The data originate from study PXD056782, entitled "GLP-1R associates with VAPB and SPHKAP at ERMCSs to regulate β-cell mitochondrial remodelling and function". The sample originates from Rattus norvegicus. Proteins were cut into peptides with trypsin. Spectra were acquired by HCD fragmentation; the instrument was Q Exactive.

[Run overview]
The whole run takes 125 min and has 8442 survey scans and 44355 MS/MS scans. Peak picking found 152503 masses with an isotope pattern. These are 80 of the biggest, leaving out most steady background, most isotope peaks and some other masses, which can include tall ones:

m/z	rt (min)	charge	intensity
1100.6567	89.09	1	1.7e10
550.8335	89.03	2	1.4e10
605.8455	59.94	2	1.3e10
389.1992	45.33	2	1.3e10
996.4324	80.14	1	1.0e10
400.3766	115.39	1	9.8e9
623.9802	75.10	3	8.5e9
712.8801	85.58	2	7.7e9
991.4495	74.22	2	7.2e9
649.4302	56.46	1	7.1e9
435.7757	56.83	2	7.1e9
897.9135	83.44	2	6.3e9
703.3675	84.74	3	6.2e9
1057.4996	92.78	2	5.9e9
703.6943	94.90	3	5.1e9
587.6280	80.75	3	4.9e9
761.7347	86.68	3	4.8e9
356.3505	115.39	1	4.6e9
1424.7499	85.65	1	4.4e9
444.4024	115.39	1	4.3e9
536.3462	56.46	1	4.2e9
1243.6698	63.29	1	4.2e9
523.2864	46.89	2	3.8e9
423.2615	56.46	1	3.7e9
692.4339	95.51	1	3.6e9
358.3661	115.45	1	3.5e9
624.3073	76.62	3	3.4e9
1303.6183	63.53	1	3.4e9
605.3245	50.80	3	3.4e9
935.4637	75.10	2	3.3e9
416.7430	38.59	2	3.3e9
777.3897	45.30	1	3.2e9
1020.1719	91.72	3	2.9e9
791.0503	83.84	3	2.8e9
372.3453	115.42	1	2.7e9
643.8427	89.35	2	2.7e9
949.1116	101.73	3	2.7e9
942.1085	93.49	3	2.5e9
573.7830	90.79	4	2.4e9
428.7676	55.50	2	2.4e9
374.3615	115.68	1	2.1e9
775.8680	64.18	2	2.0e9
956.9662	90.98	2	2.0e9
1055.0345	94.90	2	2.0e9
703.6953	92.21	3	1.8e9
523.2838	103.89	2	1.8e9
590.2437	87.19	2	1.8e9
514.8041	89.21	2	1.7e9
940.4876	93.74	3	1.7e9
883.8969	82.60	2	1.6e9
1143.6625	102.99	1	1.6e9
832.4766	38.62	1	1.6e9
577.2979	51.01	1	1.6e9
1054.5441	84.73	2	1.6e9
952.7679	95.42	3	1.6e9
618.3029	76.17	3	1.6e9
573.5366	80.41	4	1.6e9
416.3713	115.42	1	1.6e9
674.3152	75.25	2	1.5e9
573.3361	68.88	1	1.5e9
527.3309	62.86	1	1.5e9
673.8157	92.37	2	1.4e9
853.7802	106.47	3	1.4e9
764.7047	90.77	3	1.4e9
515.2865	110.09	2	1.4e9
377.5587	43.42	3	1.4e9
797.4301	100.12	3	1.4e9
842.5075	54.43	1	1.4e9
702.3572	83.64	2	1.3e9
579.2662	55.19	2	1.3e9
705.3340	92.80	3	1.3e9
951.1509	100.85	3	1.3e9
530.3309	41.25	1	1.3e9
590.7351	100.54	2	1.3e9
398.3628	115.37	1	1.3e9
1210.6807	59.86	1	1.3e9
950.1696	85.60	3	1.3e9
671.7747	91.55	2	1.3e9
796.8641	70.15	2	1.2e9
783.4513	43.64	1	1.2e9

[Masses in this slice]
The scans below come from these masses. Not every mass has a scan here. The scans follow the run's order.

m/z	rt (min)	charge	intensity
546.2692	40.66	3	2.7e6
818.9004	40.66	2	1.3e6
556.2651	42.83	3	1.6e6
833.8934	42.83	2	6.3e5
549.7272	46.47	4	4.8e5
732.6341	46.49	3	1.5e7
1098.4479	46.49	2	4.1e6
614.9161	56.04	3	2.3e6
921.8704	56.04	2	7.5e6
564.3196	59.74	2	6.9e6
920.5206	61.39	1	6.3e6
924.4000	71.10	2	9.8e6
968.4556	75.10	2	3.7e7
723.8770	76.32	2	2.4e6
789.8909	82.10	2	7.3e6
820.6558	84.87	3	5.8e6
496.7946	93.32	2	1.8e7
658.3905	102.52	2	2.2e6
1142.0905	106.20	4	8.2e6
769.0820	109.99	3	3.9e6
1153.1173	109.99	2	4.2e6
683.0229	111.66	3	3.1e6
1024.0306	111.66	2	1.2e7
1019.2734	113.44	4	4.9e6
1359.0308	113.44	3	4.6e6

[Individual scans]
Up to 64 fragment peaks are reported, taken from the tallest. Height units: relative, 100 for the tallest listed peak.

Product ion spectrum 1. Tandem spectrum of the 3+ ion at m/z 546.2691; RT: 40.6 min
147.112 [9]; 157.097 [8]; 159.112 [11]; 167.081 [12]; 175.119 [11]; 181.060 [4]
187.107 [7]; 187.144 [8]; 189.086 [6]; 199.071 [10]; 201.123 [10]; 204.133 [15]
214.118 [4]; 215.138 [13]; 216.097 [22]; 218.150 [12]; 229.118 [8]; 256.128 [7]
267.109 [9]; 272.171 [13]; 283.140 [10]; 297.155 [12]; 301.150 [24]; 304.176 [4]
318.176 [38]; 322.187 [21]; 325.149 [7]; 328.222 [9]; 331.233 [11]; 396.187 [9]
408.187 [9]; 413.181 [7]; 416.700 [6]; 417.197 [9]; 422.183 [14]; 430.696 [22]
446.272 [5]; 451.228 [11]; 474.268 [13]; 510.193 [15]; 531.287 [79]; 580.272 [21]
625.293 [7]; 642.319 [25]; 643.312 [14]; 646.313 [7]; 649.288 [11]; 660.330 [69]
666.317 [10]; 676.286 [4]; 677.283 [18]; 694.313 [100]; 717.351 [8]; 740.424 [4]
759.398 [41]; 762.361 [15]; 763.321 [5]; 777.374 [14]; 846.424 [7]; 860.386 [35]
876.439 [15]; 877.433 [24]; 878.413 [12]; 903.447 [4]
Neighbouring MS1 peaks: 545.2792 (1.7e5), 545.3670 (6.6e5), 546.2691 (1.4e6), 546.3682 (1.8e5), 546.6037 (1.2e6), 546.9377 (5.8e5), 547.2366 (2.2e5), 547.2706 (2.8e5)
Fragment annotation:
y1	147.112
y2	204.133
y3	318.176
y5	474.268
y6	531.287
y7	660.330
y8	759.398
y9	846.424
b3	322.187
b4	451.228
b5	580.272
b6	694.313
b7 2+	396.187
y2-NH3	187.107
y3-NH3	301.150
y7-H2O	642.319
b3-H2O	304.176
b6-NH3	677.283
b8-H2O	860.386
b8-H2O 2+	430.696
a6	666.317
int GV	157.097
int VE-CO	201.123
int VN	214.118
int VE	229.118
int HE	267.109
int HEEN	510.193
Peptide call: AIHEENPSVEGGVNGK
Certainty: 0.99

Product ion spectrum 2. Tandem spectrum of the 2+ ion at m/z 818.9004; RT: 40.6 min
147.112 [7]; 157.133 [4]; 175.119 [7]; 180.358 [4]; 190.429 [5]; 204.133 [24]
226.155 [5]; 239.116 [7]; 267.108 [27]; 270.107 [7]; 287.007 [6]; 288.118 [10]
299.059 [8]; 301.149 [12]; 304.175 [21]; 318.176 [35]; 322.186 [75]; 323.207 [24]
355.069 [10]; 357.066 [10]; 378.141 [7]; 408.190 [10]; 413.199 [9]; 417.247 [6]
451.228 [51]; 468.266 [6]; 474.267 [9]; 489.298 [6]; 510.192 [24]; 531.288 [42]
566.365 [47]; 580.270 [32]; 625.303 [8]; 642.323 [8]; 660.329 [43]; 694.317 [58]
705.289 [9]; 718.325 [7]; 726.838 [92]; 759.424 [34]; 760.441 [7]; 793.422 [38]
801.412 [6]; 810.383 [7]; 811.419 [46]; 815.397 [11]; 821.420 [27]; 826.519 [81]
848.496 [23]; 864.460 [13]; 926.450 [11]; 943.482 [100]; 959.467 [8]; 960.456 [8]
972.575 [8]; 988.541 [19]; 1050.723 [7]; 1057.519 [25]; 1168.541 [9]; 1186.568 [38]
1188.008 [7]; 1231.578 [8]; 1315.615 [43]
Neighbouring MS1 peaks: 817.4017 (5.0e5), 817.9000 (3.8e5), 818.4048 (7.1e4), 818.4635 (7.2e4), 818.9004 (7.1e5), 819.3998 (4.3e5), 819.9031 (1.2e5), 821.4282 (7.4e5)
Same neutral mass as scan 1, in a different charge state and at about the same time. The peaks in common include that scan's b5, b6, y1, y2, y3, y5, y6 and y7.
Fragment annotation:
y1	147.112
y2	204.133
y3	318.176
y4	417.247
y5	474.267
y6	531.288
y7	660.329
y10	943.482
y11	1057.519
y12	1186.568
y13	1315.615
y14 2+	726.838
b3	322.186
b4	451.228
b5	580.270
b6	694.317
y3-NH3	301.149
y7-H2O	642.323
y10-NH3	926.450
y12-H2O	1168.541
y14-NH3 2+	718.325
b3-H2O	304.175
b9-H2O	959.467
a2	157.133
precursor-NH3 2+	810.383
int HE-CO	239.116
int HE	267.108
int PSVE	413.199
int HEEN	510.192
Peptide call: AIHEENPSVEGGVNGK
Certainty: 0.99

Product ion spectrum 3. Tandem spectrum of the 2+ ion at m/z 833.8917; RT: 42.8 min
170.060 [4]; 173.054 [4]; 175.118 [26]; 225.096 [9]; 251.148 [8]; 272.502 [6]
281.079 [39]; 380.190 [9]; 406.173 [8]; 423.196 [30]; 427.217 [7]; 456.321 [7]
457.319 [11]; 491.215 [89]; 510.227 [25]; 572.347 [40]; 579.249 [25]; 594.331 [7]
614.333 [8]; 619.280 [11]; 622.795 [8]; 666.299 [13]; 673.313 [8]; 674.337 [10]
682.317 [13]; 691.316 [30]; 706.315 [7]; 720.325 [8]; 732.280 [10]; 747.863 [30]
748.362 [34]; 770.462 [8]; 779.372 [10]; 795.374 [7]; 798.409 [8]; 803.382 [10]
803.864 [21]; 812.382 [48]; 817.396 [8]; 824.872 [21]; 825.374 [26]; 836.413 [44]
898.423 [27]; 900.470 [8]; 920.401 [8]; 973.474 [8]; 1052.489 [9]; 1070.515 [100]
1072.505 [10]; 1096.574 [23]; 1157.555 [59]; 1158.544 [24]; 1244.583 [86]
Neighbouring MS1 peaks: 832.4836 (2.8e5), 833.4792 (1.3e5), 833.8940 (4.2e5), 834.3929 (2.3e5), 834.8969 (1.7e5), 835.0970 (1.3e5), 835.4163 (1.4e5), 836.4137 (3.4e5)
Fragment annotation:
y1	175.118
y6	666.299
y7	779.372
y8	836.413
y9	973.474
y10	1070.515
y11	1157.555
y12	1244.583
y12 2+	622.795
y13 2+	691.316
y14 2+	747.863
b1	173.054
b3	423.196
b4	510.227
y10-H2O	1052.489
y13-H2O 2+	682.317
b5-H2O	579.249
precursor-H2O 2+	824.872
precursor-NH3 2+	825.374
int HS	225.096
int LH	251.148
y14 2+ M+1	748.362
Peptide call: [Carbamyl]-ELHSSPHGLSSESTR
Certainty: 0.90

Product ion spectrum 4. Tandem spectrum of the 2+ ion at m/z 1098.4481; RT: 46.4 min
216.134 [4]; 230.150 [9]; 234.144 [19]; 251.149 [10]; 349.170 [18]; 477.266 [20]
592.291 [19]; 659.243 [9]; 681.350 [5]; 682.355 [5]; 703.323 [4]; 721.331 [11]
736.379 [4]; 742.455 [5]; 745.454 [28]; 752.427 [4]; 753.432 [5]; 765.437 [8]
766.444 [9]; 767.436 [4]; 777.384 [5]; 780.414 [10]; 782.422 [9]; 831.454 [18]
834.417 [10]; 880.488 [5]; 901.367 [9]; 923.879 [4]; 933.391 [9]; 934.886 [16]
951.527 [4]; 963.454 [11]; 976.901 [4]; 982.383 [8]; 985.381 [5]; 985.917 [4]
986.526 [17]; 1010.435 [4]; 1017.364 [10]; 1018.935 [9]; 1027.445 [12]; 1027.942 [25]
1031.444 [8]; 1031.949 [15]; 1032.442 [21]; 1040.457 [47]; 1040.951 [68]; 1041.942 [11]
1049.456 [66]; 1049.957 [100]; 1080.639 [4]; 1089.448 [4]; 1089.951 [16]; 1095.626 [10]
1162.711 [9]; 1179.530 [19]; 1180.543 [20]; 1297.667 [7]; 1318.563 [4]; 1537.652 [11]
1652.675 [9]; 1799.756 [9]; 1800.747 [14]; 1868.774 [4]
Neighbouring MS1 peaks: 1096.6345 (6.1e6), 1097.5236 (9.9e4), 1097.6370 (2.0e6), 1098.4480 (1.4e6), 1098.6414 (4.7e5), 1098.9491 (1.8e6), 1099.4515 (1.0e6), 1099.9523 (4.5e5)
Fragment annotation:
y2	234.144
y3	349.170
y4	477.266
y5	592.291
y6	721.331
y7	834.417
y8	963.454
y10	1179.530
y13	1537.652
y14	1652.675
y15	1799.756
b2	230.150
b5	659.243
b8	1017.364
y2-H2O	216.134
y6-H2O	703.323
y16-H3PO4	1868.774
y16-H3PO4 2+	934.886
precursor-H3PO4 2+	1049.456
precursor-H2O 2+	1089.448
precursor-H3PO4 2+ M+1	1049.957
y10 M+1	1180.543
y15 M+1	1800.747
Peptide call: KTS[Phospho]FDENDSEELEDKDSK
Certainty: 0.98

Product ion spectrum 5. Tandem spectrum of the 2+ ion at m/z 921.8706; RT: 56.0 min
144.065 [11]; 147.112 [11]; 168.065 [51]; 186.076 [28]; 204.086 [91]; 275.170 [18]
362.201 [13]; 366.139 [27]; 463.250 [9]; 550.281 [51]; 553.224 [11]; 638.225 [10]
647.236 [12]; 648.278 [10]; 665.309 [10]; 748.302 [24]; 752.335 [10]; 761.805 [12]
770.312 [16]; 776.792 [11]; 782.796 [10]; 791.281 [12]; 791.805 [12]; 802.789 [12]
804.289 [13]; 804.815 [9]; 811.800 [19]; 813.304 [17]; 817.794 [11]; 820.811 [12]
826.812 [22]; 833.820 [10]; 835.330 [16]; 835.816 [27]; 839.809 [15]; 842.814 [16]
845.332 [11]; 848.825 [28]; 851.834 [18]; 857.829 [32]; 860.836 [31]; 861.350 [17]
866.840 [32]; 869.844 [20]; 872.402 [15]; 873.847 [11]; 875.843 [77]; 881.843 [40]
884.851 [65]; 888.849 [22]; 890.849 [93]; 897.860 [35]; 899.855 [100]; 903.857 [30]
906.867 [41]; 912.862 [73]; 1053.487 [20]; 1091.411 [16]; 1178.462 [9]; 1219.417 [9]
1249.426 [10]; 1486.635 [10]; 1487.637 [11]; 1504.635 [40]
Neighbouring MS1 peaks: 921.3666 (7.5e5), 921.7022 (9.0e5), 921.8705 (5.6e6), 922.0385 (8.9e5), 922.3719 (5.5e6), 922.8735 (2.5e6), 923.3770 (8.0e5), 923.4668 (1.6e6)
Fragment annotation: -
Peptide call: unidentified

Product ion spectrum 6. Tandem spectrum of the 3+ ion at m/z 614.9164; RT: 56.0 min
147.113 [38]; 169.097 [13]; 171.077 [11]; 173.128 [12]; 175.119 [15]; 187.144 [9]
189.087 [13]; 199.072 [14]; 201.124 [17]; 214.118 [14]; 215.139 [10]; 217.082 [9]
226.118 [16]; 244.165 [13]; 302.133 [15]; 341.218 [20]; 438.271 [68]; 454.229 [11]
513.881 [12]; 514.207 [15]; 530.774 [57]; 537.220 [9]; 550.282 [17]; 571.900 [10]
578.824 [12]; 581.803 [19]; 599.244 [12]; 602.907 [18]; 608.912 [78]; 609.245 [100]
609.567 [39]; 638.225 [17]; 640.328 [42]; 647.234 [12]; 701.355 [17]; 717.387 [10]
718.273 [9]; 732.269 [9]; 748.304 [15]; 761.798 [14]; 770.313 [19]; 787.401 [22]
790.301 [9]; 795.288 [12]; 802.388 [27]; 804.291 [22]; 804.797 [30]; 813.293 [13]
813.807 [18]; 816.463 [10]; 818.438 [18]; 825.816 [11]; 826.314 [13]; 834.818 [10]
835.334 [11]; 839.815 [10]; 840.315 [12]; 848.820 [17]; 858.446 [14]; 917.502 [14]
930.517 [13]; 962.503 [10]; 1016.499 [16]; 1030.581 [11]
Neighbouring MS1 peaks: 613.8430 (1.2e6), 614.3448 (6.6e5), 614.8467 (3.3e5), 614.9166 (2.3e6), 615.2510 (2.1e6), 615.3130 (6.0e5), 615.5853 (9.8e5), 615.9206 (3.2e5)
Fragment annotation:
y1	147.113
y6	550.282
y15 2+	770.313
y15 3+	513.881
y17 3+	571.900
b2	217.082
y2-NH3	201.124
y11-H2O 2+	537.220
y15-NH3 2+	761.798
b2-H2O	199.072
a2	189.087
precursor-H2O 3+	608.912
precursor-NH3 3+	609.245
Peptide call: ESSPTYSPGFSDSTSGAK, carrying a calcium ion in place of two protons (+37.947 Da) at an undetermined site
Certainty: 0.40

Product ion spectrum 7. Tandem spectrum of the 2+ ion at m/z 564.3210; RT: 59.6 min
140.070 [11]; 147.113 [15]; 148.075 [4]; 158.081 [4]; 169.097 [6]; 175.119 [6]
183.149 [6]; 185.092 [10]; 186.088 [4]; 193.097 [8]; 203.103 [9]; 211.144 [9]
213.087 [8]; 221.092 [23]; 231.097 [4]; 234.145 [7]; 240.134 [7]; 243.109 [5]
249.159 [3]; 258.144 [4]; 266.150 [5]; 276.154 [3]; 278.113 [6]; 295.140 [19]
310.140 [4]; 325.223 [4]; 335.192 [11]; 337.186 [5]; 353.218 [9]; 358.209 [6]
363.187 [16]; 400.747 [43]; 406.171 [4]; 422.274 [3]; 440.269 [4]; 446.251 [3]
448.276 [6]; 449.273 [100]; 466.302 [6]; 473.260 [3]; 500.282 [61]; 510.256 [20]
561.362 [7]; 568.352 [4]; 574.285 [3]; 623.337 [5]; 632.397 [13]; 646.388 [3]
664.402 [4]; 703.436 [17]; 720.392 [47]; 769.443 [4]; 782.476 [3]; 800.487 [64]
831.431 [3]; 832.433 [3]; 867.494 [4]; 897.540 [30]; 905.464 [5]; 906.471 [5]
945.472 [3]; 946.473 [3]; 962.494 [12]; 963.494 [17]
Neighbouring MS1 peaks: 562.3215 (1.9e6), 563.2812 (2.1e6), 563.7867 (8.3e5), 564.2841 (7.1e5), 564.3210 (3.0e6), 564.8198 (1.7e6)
Fragment annotation:
y1	147.113
y2	234.145
y3	335.192
y4	448.276
y5	561.362
y6	632.397
y7	703.436
y8	800.487
y8 2+	400.747
y9	897.540
y9 2+	449.273
b2	231.097
y8-H2O	782.476
y9-H2O 2+	440.269
b2-H2O	213.087
b3-H2O	310.140
a2	203.103
int PA	169.097
int PAA	240.134
int PPA	266.150
int PPAA	337.186
int PAAL	353.218
int PAALI	466.302
Peptide call: ETPPAALITSK
Certainty: 0.99
Likely also present: YGGQPLFSEK (2+, m/z 563.28): b2 221.092, y2 276.154, b3 278.113, y3 363.187, b4 406.171, y4 510.256, y5 623.337, y6 720.392, y9 962.494

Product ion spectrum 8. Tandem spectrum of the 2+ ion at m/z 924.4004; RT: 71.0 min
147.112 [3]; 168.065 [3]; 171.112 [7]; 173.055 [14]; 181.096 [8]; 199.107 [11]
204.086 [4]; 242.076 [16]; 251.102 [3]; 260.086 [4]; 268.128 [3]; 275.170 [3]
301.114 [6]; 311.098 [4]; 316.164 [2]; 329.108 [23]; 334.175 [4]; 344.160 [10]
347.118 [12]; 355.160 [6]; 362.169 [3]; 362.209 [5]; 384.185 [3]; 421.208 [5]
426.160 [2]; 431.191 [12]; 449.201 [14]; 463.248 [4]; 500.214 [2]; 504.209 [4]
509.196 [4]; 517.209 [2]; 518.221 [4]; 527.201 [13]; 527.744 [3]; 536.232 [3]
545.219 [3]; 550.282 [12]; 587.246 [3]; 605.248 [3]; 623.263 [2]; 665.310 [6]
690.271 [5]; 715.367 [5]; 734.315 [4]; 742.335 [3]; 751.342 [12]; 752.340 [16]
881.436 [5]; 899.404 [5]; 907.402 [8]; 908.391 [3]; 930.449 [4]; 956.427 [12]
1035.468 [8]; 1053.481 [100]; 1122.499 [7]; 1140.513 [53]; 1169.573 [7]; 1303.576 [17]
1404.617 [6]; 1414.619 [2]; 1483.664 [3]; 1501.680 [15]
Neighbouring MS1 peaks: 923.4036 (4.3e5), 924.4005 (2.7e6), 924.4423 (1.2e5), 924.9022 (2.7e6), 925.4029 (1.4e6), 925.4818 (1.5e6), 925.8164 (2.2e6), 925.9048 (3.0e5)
Fragment annotation:
y1	147.112
y3	275.170
y5	463.248
y6	550.282
y7	665.310
y8	752.340
y9	899.404
y10	956.427
y11	1053.481
y12	1140.513
y13	1303.576
y14	1404.617
y15	1501.680
y15 2+	751.342
b1	173.055
b2	260.086
b3	347.118
b5	545.219
y11-H2O	1035.468
y12-H2O	1122.499
y15-H2O	1483.664
y15-H2O 2+	742.335
b2-H2O	242.076
b3-H2O	329.108
b4-H2O	426.160
b6-H2O	690.271
int PT-CO	171.112
int PT-H2O	181.096
int PT	199.107
int YS	251.102
int PTY-H2O	344.160
int PTY	362.169
int SPTY	449.201
int PGFSD	504.209
Peptide call: [Carbamyl]-ESSPTYSPGFSDSTSGAK
Certainty: 0.90

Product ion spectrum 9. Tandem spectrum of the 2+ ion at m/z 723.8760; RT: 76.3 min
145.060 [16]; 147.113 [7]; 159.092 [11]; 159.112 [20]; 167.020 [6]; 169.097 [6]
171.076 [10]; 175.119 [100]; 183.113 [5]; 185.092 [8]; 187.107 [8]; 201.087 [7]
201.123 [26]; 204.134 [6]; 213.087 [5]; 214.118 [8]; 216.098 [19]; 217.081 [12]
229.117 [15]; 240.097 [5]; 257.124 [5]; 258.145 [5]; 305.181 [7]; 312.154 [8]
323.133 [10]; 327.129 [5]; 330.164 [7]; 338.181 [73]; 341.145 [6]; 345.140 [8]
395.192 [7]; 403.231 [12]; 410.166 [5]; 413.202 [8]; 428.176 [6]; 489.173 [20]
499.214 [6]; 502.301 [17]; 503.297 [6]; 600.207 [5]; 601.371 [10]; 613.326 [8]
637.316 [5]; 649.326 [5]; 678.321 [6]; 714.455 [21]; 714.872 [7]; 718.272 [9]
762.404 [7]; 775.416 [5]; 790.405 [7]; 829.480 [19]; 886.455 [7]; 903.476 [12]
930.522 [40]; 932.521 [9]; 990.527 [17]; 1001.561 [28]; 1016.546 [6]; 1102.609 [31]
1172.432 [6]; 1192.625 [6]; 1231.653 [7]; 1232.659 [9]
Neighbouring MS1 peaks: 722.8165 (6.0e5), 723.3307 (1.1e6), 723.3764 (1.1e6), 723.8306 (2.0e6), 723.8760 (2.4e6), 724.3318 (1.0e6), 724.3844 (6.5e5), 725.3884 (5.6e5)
Fragment annotation:
y1	175.119
y3	403.231
y4	502.301
y5	601.371
y6	714.455
y7	829.480
y8	930.522
y9	1001.561
y10	1102.609
y11	1231.653
b2	145.060
b3	216.098
b4	345.140
b4-H2O	327.129
b5-H2O	428.176
b6-H2O	499.214
precursor-H2O 2+	714.872
int AE	201.087
int DL-CO	201.123
int TD	217.081
int DL	229.117
int TDL-H2O	312.154
int TDL	330.164
y11 M+1	1232.659
Peptide call: SGAETATDLVVLDR
Certainty: 0.99

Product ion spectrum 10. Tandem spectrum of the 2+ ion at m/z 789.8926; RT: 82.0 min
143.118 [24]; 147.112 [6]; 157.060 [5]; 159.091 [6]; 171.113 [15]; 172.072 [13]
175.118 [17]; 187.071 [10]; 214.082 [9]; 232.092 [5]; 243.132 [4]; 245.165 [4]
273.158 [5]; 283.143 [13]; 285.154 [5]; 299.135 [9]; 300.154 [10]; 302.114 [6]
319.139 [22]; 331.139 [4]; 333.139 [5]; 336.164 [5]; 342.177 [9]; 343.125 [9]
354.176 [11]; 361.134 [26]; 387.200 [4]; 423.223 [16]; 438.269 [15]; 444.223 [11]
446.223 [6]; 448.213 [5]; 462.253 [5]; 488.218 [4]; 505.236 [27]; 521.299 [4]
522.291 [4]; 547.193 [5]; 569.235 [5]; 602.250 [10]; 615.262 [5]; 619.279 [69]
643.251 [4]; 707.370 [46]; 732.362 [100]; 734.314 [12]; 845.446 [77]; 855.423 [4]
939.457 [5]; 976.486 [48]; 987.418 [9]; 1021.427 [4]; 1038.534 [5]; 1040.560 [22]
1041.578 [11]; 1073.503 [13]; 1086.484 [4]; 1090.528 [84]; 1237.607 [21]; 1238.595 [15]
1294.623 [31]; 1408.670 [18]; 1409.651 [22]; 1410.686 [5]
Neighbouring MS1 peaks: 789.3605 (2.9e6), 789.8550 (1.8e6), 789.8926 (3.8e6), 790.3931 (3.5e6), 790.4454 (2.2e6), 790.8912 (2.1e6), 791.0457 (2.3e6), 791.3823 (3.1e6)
Fragment annotation:
y1	175.118
y4	448.213
y5	505.236
y6	619.279
y7	732.362
y8	845.446
y8 2+	423.223
y9	976.486
y10	1090.528
y11	1237.607
y12	1294.623
y13	1408.670
b2	171.113
b3	285.154
b4	342.177
y6-NH3	602.250
y10-NH3	1073.503
a2	143.118
int NG	172.072
int NGF	319.139
Peptide call: AVNGFNMLINGGSER
Certainty: 0.90

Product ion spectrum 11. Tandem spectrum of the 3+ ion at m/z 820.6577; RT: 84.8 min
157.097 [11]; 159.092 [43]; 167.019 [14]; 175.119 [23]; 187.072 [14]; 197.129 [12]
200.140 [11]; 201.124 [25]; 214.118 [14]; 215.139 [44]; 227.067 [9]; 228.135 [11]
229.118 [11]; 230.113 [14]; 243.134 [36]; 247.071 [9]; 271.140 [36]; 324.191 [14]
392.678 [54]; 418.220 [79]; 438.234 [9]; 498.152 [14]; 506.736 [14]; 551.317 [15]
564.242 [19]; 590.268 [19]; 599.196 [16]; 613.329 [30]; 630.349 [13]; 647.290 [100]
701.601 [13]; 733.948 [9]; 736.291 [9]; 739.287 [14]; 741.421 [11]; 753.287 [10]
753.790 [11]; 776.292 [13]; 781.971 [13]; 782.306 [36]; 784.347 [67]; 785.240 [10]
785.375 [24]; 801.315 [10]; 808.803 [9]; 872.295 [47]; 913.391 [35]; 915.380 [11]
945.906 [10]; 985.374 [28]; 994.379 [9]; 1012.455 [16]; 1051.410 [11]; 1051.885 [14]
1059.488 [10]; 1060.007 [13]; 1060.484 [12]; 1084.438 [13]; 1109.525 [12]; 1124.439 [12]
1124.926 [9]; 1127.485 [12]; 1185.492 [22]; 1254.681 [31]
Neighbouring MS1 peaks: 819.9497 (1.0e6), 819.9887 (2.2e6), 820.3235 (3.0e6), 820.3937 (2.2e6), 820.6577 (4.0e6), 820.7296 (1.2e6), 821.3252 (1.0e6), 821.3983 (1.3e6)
Fragment annotation:
y1	175.119
y3	418.220
y5	590.268
y6	647.290
y7	784.347
y7 2+	392.678
y8	913.391
y9	1012.455
y9 2+	506.736
y10	1127.485
y10 2+	564.242
imm. W	159.092
Peptide call: NPCGEEDLEGWCDVEHGGDGWR
Certainty: 0.90

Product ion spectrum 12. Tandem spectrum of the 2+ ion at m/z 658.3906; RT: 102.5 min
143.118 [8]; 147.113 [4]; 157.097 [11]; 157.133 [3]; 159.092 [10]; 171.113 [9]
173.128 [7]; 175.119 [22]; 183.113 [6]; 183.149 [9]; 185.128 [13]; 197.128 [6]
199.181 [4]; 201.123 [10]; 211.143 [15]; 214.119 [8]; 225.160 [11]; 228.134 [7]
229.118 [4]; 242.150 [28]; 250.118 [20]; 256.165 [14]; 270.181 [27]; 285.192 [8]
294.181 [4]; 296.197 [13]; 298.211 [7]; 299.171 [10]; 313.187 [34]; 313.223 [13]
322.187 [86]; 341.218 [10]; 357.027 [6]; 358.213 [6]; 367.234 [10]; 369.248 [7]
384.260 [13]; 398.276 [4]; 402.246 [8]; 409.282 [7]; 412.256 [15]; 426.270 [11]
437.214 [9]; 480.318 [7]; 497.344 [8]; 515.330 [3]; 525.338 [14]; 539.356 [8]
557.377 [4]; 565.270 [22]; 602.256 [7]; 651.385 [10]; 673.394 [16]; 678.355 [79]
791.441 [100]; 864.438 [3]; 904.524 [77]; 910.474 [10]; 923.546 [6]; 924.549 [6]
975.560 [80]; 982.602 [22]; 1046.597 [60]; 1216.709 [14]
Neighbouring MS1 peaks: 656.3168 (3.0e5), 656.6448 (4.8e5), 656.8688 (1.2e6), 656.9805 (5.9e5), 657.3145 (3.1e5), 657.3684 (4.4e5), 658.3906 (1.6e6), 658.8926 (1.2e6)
Fragment annotation:
y1	175.119
y2	322.187
y3	437.214
y4	565.270
y5	678.355
y6	791.441
y7	904.524
y8	975.560
y9	1046.597
y11	1216.709
b2	157.097
b3	270.181
b4	341.218
b5	412.256
b6	525.338
a4	313.223
a5	384.260
a6	497.344
int GL-CO	143.118
int LA-CO	157.133
int GL	171.113
int LA	185.128
int IQ	242.150
int LAA	256.165
int ALI	298.211
int GLAA	313.187
int LAAL	369.248
Peptide call: VGLAALIIQDFR
Certainty: 0.99

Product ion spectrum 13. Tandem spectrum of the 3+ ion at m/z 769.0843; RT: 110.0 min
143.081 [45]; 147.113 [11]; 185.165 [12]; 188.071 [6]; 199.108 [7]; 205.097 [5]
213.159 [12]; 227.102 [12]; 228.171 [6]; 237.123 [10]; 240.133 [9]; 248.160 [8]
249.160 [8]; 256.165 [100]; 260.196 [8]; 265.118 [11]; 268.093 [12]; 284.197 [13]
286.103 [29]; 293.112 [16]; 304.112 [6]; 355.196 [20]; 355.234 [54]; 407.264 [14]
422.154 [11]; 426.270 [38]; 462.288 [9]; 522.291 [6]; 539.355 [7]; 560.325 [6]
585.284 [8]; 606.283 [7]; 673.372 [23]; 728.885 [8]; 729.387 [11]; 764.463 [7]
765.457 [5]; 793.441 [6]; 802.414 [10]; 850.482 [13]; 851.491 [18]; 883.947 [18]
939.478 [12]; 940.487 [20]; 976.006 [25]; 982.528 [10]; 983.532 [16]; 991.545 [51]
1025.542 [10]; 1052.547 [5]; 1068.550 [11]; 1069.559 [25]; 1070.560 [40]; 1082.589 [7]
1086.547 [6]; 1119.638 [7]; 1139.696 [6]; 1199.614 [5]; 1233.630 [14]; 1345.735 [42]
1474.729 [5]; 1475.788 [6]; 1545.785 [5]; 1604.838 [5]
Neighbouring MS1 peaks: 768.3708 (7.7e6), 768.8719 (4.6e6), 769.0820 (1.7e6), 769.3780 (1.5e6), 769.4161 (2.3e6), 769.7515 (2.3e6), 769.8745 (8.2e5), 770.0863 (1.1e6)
Fragment annotation:
y1	147.113
y2	260.196
y3	407.264
y4	522.291
y7	793.441
y9	991.545
y10	1119.638
y10 2+	560.325
y12	1345.735
y12 2+	673.372
y14 2+	802.414
y15 2+	883.947
y16 2+	940.487
y17 2+	976.006
y18 2+	1025.542
b1	143.081
b2	256.165
b3	355.234
b4	426.270
b5	539.355
y13-H2O 2+	728.885
a2	228.171
int LV-CO	185.165
int PT	199.108
int LV	213.159
int EP	227.102
int YE-CO	265.118
int LVA	284.197
int YE	293.112
int PEK	355.196
int YEE	422.154
int PTSALD	585.284
y13-H2O 2+ M+1	729.387
Peptide call: [Carbamyl]-VLVALYEEPEKPTSALDFLK
Certainty: 0.90

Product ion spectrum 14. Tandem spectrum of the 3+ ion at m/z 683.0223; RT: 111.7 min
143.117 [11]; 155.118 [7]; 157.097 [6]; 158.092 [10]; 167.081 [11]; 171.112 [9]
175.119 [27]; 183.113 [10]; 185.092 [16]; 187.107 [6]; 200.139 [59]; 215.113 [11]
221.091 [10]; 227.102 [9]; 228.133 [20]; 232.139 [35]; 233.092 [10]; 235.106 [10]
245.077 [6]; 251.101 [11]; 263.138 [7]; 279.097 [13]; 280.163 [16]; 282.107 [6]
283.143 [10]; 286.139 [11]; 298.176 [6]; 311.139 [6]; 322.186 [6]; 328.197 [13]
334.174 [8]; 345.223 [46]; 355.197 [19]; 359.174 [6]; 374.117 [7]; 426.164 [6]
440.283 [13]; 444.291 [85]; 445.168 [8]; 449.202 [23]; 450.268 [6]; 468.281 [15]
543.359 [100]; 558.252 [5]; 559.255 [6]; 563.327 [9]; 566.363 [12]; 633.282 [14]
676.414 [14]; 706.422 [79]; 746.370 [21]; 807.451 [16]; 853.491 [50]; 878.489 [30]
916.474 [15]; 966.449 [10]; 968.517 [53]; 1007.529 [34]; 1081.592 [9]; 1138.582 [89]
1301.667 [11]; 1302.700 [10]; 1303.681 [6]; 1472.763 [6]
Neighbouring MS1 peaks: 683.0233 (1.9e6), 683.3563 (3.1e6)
Fragment annotation:
y1	175.119
y2	232.139
y3	345.223
y4	444.291
y5	543.359
y6	706.422
y7	853.491
y8	968.517
y9	1081.592
b2	279.097
b6	633.282
b7	746.370
b9	966.449
y1-NH3	158.092
y2-NH3	215.113
y3-NH3	328.197
b4-H2O	445.168
b5-H2O	558.252
a2	251.101
int IG-CO	143.117
int PS-CO	157.097
int PS-H2O	167.081
int IG	171.112
int PS	185.092
int YG	221.091
int YV	263.138
int PSI-H2O	280.163
int FY-CO	283.143
int GLD	286.139
int PSI	298.176
int FY	311.139
int GIY	334.174
int PSIG	355.197
int DFY	426.164
int YGLD	449.202
int PSIGI	468.281
Peptide call: YDPSIGIYGLDFYVVLGR
Certainty: 0.99

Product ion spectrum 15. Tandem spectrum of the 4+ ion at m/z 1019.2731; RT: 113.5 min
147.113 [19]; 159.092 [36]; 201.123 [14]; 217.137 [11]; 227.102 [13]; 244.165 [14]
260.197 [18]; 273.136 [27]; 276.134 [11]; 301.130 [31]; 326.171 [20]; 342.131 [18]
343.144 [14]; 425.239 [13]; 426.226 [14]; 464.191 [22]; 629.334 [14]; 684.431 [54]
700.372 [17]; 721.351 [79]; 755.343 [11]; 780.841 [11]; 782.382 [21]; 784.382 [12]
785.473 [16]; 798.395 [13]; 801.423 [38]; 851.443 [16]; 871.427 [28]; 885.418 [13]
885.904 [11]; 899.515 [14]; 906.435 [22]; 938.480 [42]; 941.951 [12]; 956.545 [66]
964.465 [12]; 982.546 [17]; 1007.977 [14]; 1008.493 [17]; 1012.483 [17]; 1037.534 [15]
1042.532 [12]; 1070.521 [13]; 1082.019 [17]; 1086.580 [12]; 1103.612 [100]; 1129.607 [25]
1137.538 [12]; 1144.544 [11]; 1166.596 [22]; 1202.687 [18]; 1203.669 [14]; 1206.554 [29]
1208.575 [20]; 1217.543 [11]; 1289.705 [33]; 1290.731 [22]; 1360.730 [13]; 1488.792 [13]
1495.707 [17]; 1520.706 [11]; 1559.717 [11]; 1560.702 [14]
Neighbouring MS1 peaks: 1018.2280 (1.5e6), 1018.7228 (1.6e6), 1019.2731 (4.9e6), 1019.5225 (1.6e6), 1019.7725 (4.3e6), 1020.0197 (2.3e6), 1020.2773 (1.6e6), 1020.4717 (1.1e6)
Fragment annotation:
y1	147.113
y2	260.197
y6	684.431
y7	785.473
y8	899.515
y9	956.545
y10	1103.612
y11	1202.687
y12	1289.705
y13	1360.730
y15	1488.792
b2	301.130
b3	464.191
b10	1217.543
b15 2+	885.418
b16 2+	941.951
b19 2+	1070.521
y10-NH3	1086.580
b18-NH3 2+	1012.483
a2	273.136
int FGA	276.134
int PLD	326.171
int PMN	343.144
int PLDV	425.239
imm. W	159.092
Peptide call: NWYQGDNPNKPMNPLITGVFGAVAGAASVFGNTPLDVIK isolated at M+1
Certainty: 0.65
Next best: NWYQGDNPNKPMN[Deamidated]PLITGVFGAVAGAASVFGNTPLDVIK (0.15)
Either deamidation, or the instrument picked a heavier isotope.

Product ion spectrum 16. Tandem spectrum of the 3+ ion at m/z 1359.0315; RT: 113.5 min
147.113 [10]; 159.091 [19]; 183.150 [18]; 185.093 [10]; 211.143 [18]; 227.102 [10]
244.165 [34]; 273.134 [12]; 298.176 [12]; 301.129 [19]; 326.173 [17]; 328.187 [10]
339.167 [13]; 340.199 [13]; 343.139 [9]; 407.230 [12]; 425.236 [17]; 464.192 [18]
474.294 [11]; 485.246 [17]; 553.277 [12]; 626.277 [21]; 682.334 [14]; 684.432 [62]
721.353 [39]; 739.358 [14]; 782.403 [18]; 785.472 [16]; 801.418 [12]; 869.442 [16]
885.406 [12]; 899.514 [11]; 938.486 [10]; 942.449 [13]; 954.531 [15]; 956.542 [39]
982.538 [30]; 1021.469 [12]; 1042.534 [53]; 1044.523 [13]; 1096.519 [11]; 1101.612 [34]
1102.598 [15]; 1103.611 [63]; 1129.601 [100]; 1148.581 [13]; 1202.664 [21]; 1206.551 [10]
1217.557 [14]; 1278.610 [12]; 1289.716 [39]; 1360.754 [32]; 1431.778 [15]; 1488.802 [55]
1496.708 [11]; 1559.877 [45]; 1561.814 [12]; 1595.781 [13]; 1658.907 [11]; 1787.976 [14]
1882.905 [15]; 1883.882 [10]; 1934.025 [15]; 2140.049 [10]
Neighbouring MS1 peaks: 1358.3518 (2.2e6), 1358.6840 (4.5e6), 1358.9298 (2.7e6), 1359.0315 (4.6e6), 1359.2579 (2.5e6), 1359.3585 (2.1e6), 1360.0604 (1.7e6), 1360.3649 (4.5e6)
Fragment annotation:
y1	147.113
y4	474.294
y6	684.432
y7	785.472
y8	899.514
y9	956.542
y10	1103.611
y11	1202.664
y12	1289.716
y13	1360.754
y14	1431.778
y15	1488.802
y17	1658.907
y20	1934.025
b2	301.129
b3	464.192
b10	1217.557
b15 2+	885.406
b16	1882.905
b19	2140.049
a2	273.134
int PLD	326.173
int LDV	328.187
int PNK	340.199
int PLDV	425.236
int PMNPL	553.277
int PNKPMN	682.334
imm. W	159.091
Peptide call: NWYQGDNPNKPMNPLITGVFGAVAGAASVFGNTPLDVIK isolated at M+2
Certainty: 0.95

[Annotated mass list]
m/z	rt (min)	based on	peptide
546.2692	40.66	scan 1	AIHEENPSVEGGVNGK
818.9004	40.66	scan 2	AIHEENPSVEGGVNGK
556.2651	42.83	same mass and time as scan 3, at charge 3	[Carbamyl]-ELHSSPHGLSSESTR
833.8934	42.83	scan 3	[Carbamyl]-ELHSSPHGLSSESTR
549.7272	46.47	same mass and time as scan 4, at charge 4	KTS[Phospho]FDENDSEELEDKDSK
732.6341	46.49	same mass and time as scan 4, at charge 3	KTS[Phospho]FDENDSEELEDKDSK
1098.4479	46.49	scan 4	KTS[Phospho]FDENDSEELEDKDSK
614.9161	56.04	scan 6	ESSPTYSPGFSDSTSGAK, carrying a calcium ion in place of two protons (+37.947 Da) at an undetermined site (only a guess)
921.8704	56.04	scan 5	unassigned
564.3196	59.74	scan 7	ETPPAALITSK
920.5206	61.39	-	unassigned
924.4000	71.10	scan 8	[Carbamyl]-ESSPTYSPGFSDSTSGAK
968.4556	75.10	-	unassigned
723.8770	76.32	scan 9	SGAETATDLVVLDR
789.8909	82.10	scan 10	AVNGFNMLINGGSER
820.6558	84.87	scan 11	NPCGEEDLEGWCDVEHGGDGWR
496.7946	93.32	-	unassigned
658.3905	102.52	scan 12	VGLAALIIQDFR
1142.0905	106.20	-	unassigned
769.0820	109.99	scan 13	[Carbamyl]-VLVALYEEPEKPTSALDFLK
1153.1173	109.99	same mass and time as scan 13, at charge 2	[Carbamyl]-VLVALYEEPEKPTSALDFLK
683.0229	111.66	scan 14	YDPSIGIYGLDFYVVLGR
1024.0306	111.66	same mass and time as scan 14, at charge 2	YDPSIGIYGLDFYVVLGR
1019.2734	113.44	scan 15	NWYQGDNPNKPMNPLITGVFGAVAGAASVFGNTPLDVIK isolated at M+1 (uncertain)
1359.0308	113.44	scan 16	NWYQGDNPNKPMNPLITGVFGAVAGAASVFGNTPLDVIK isolated at M+2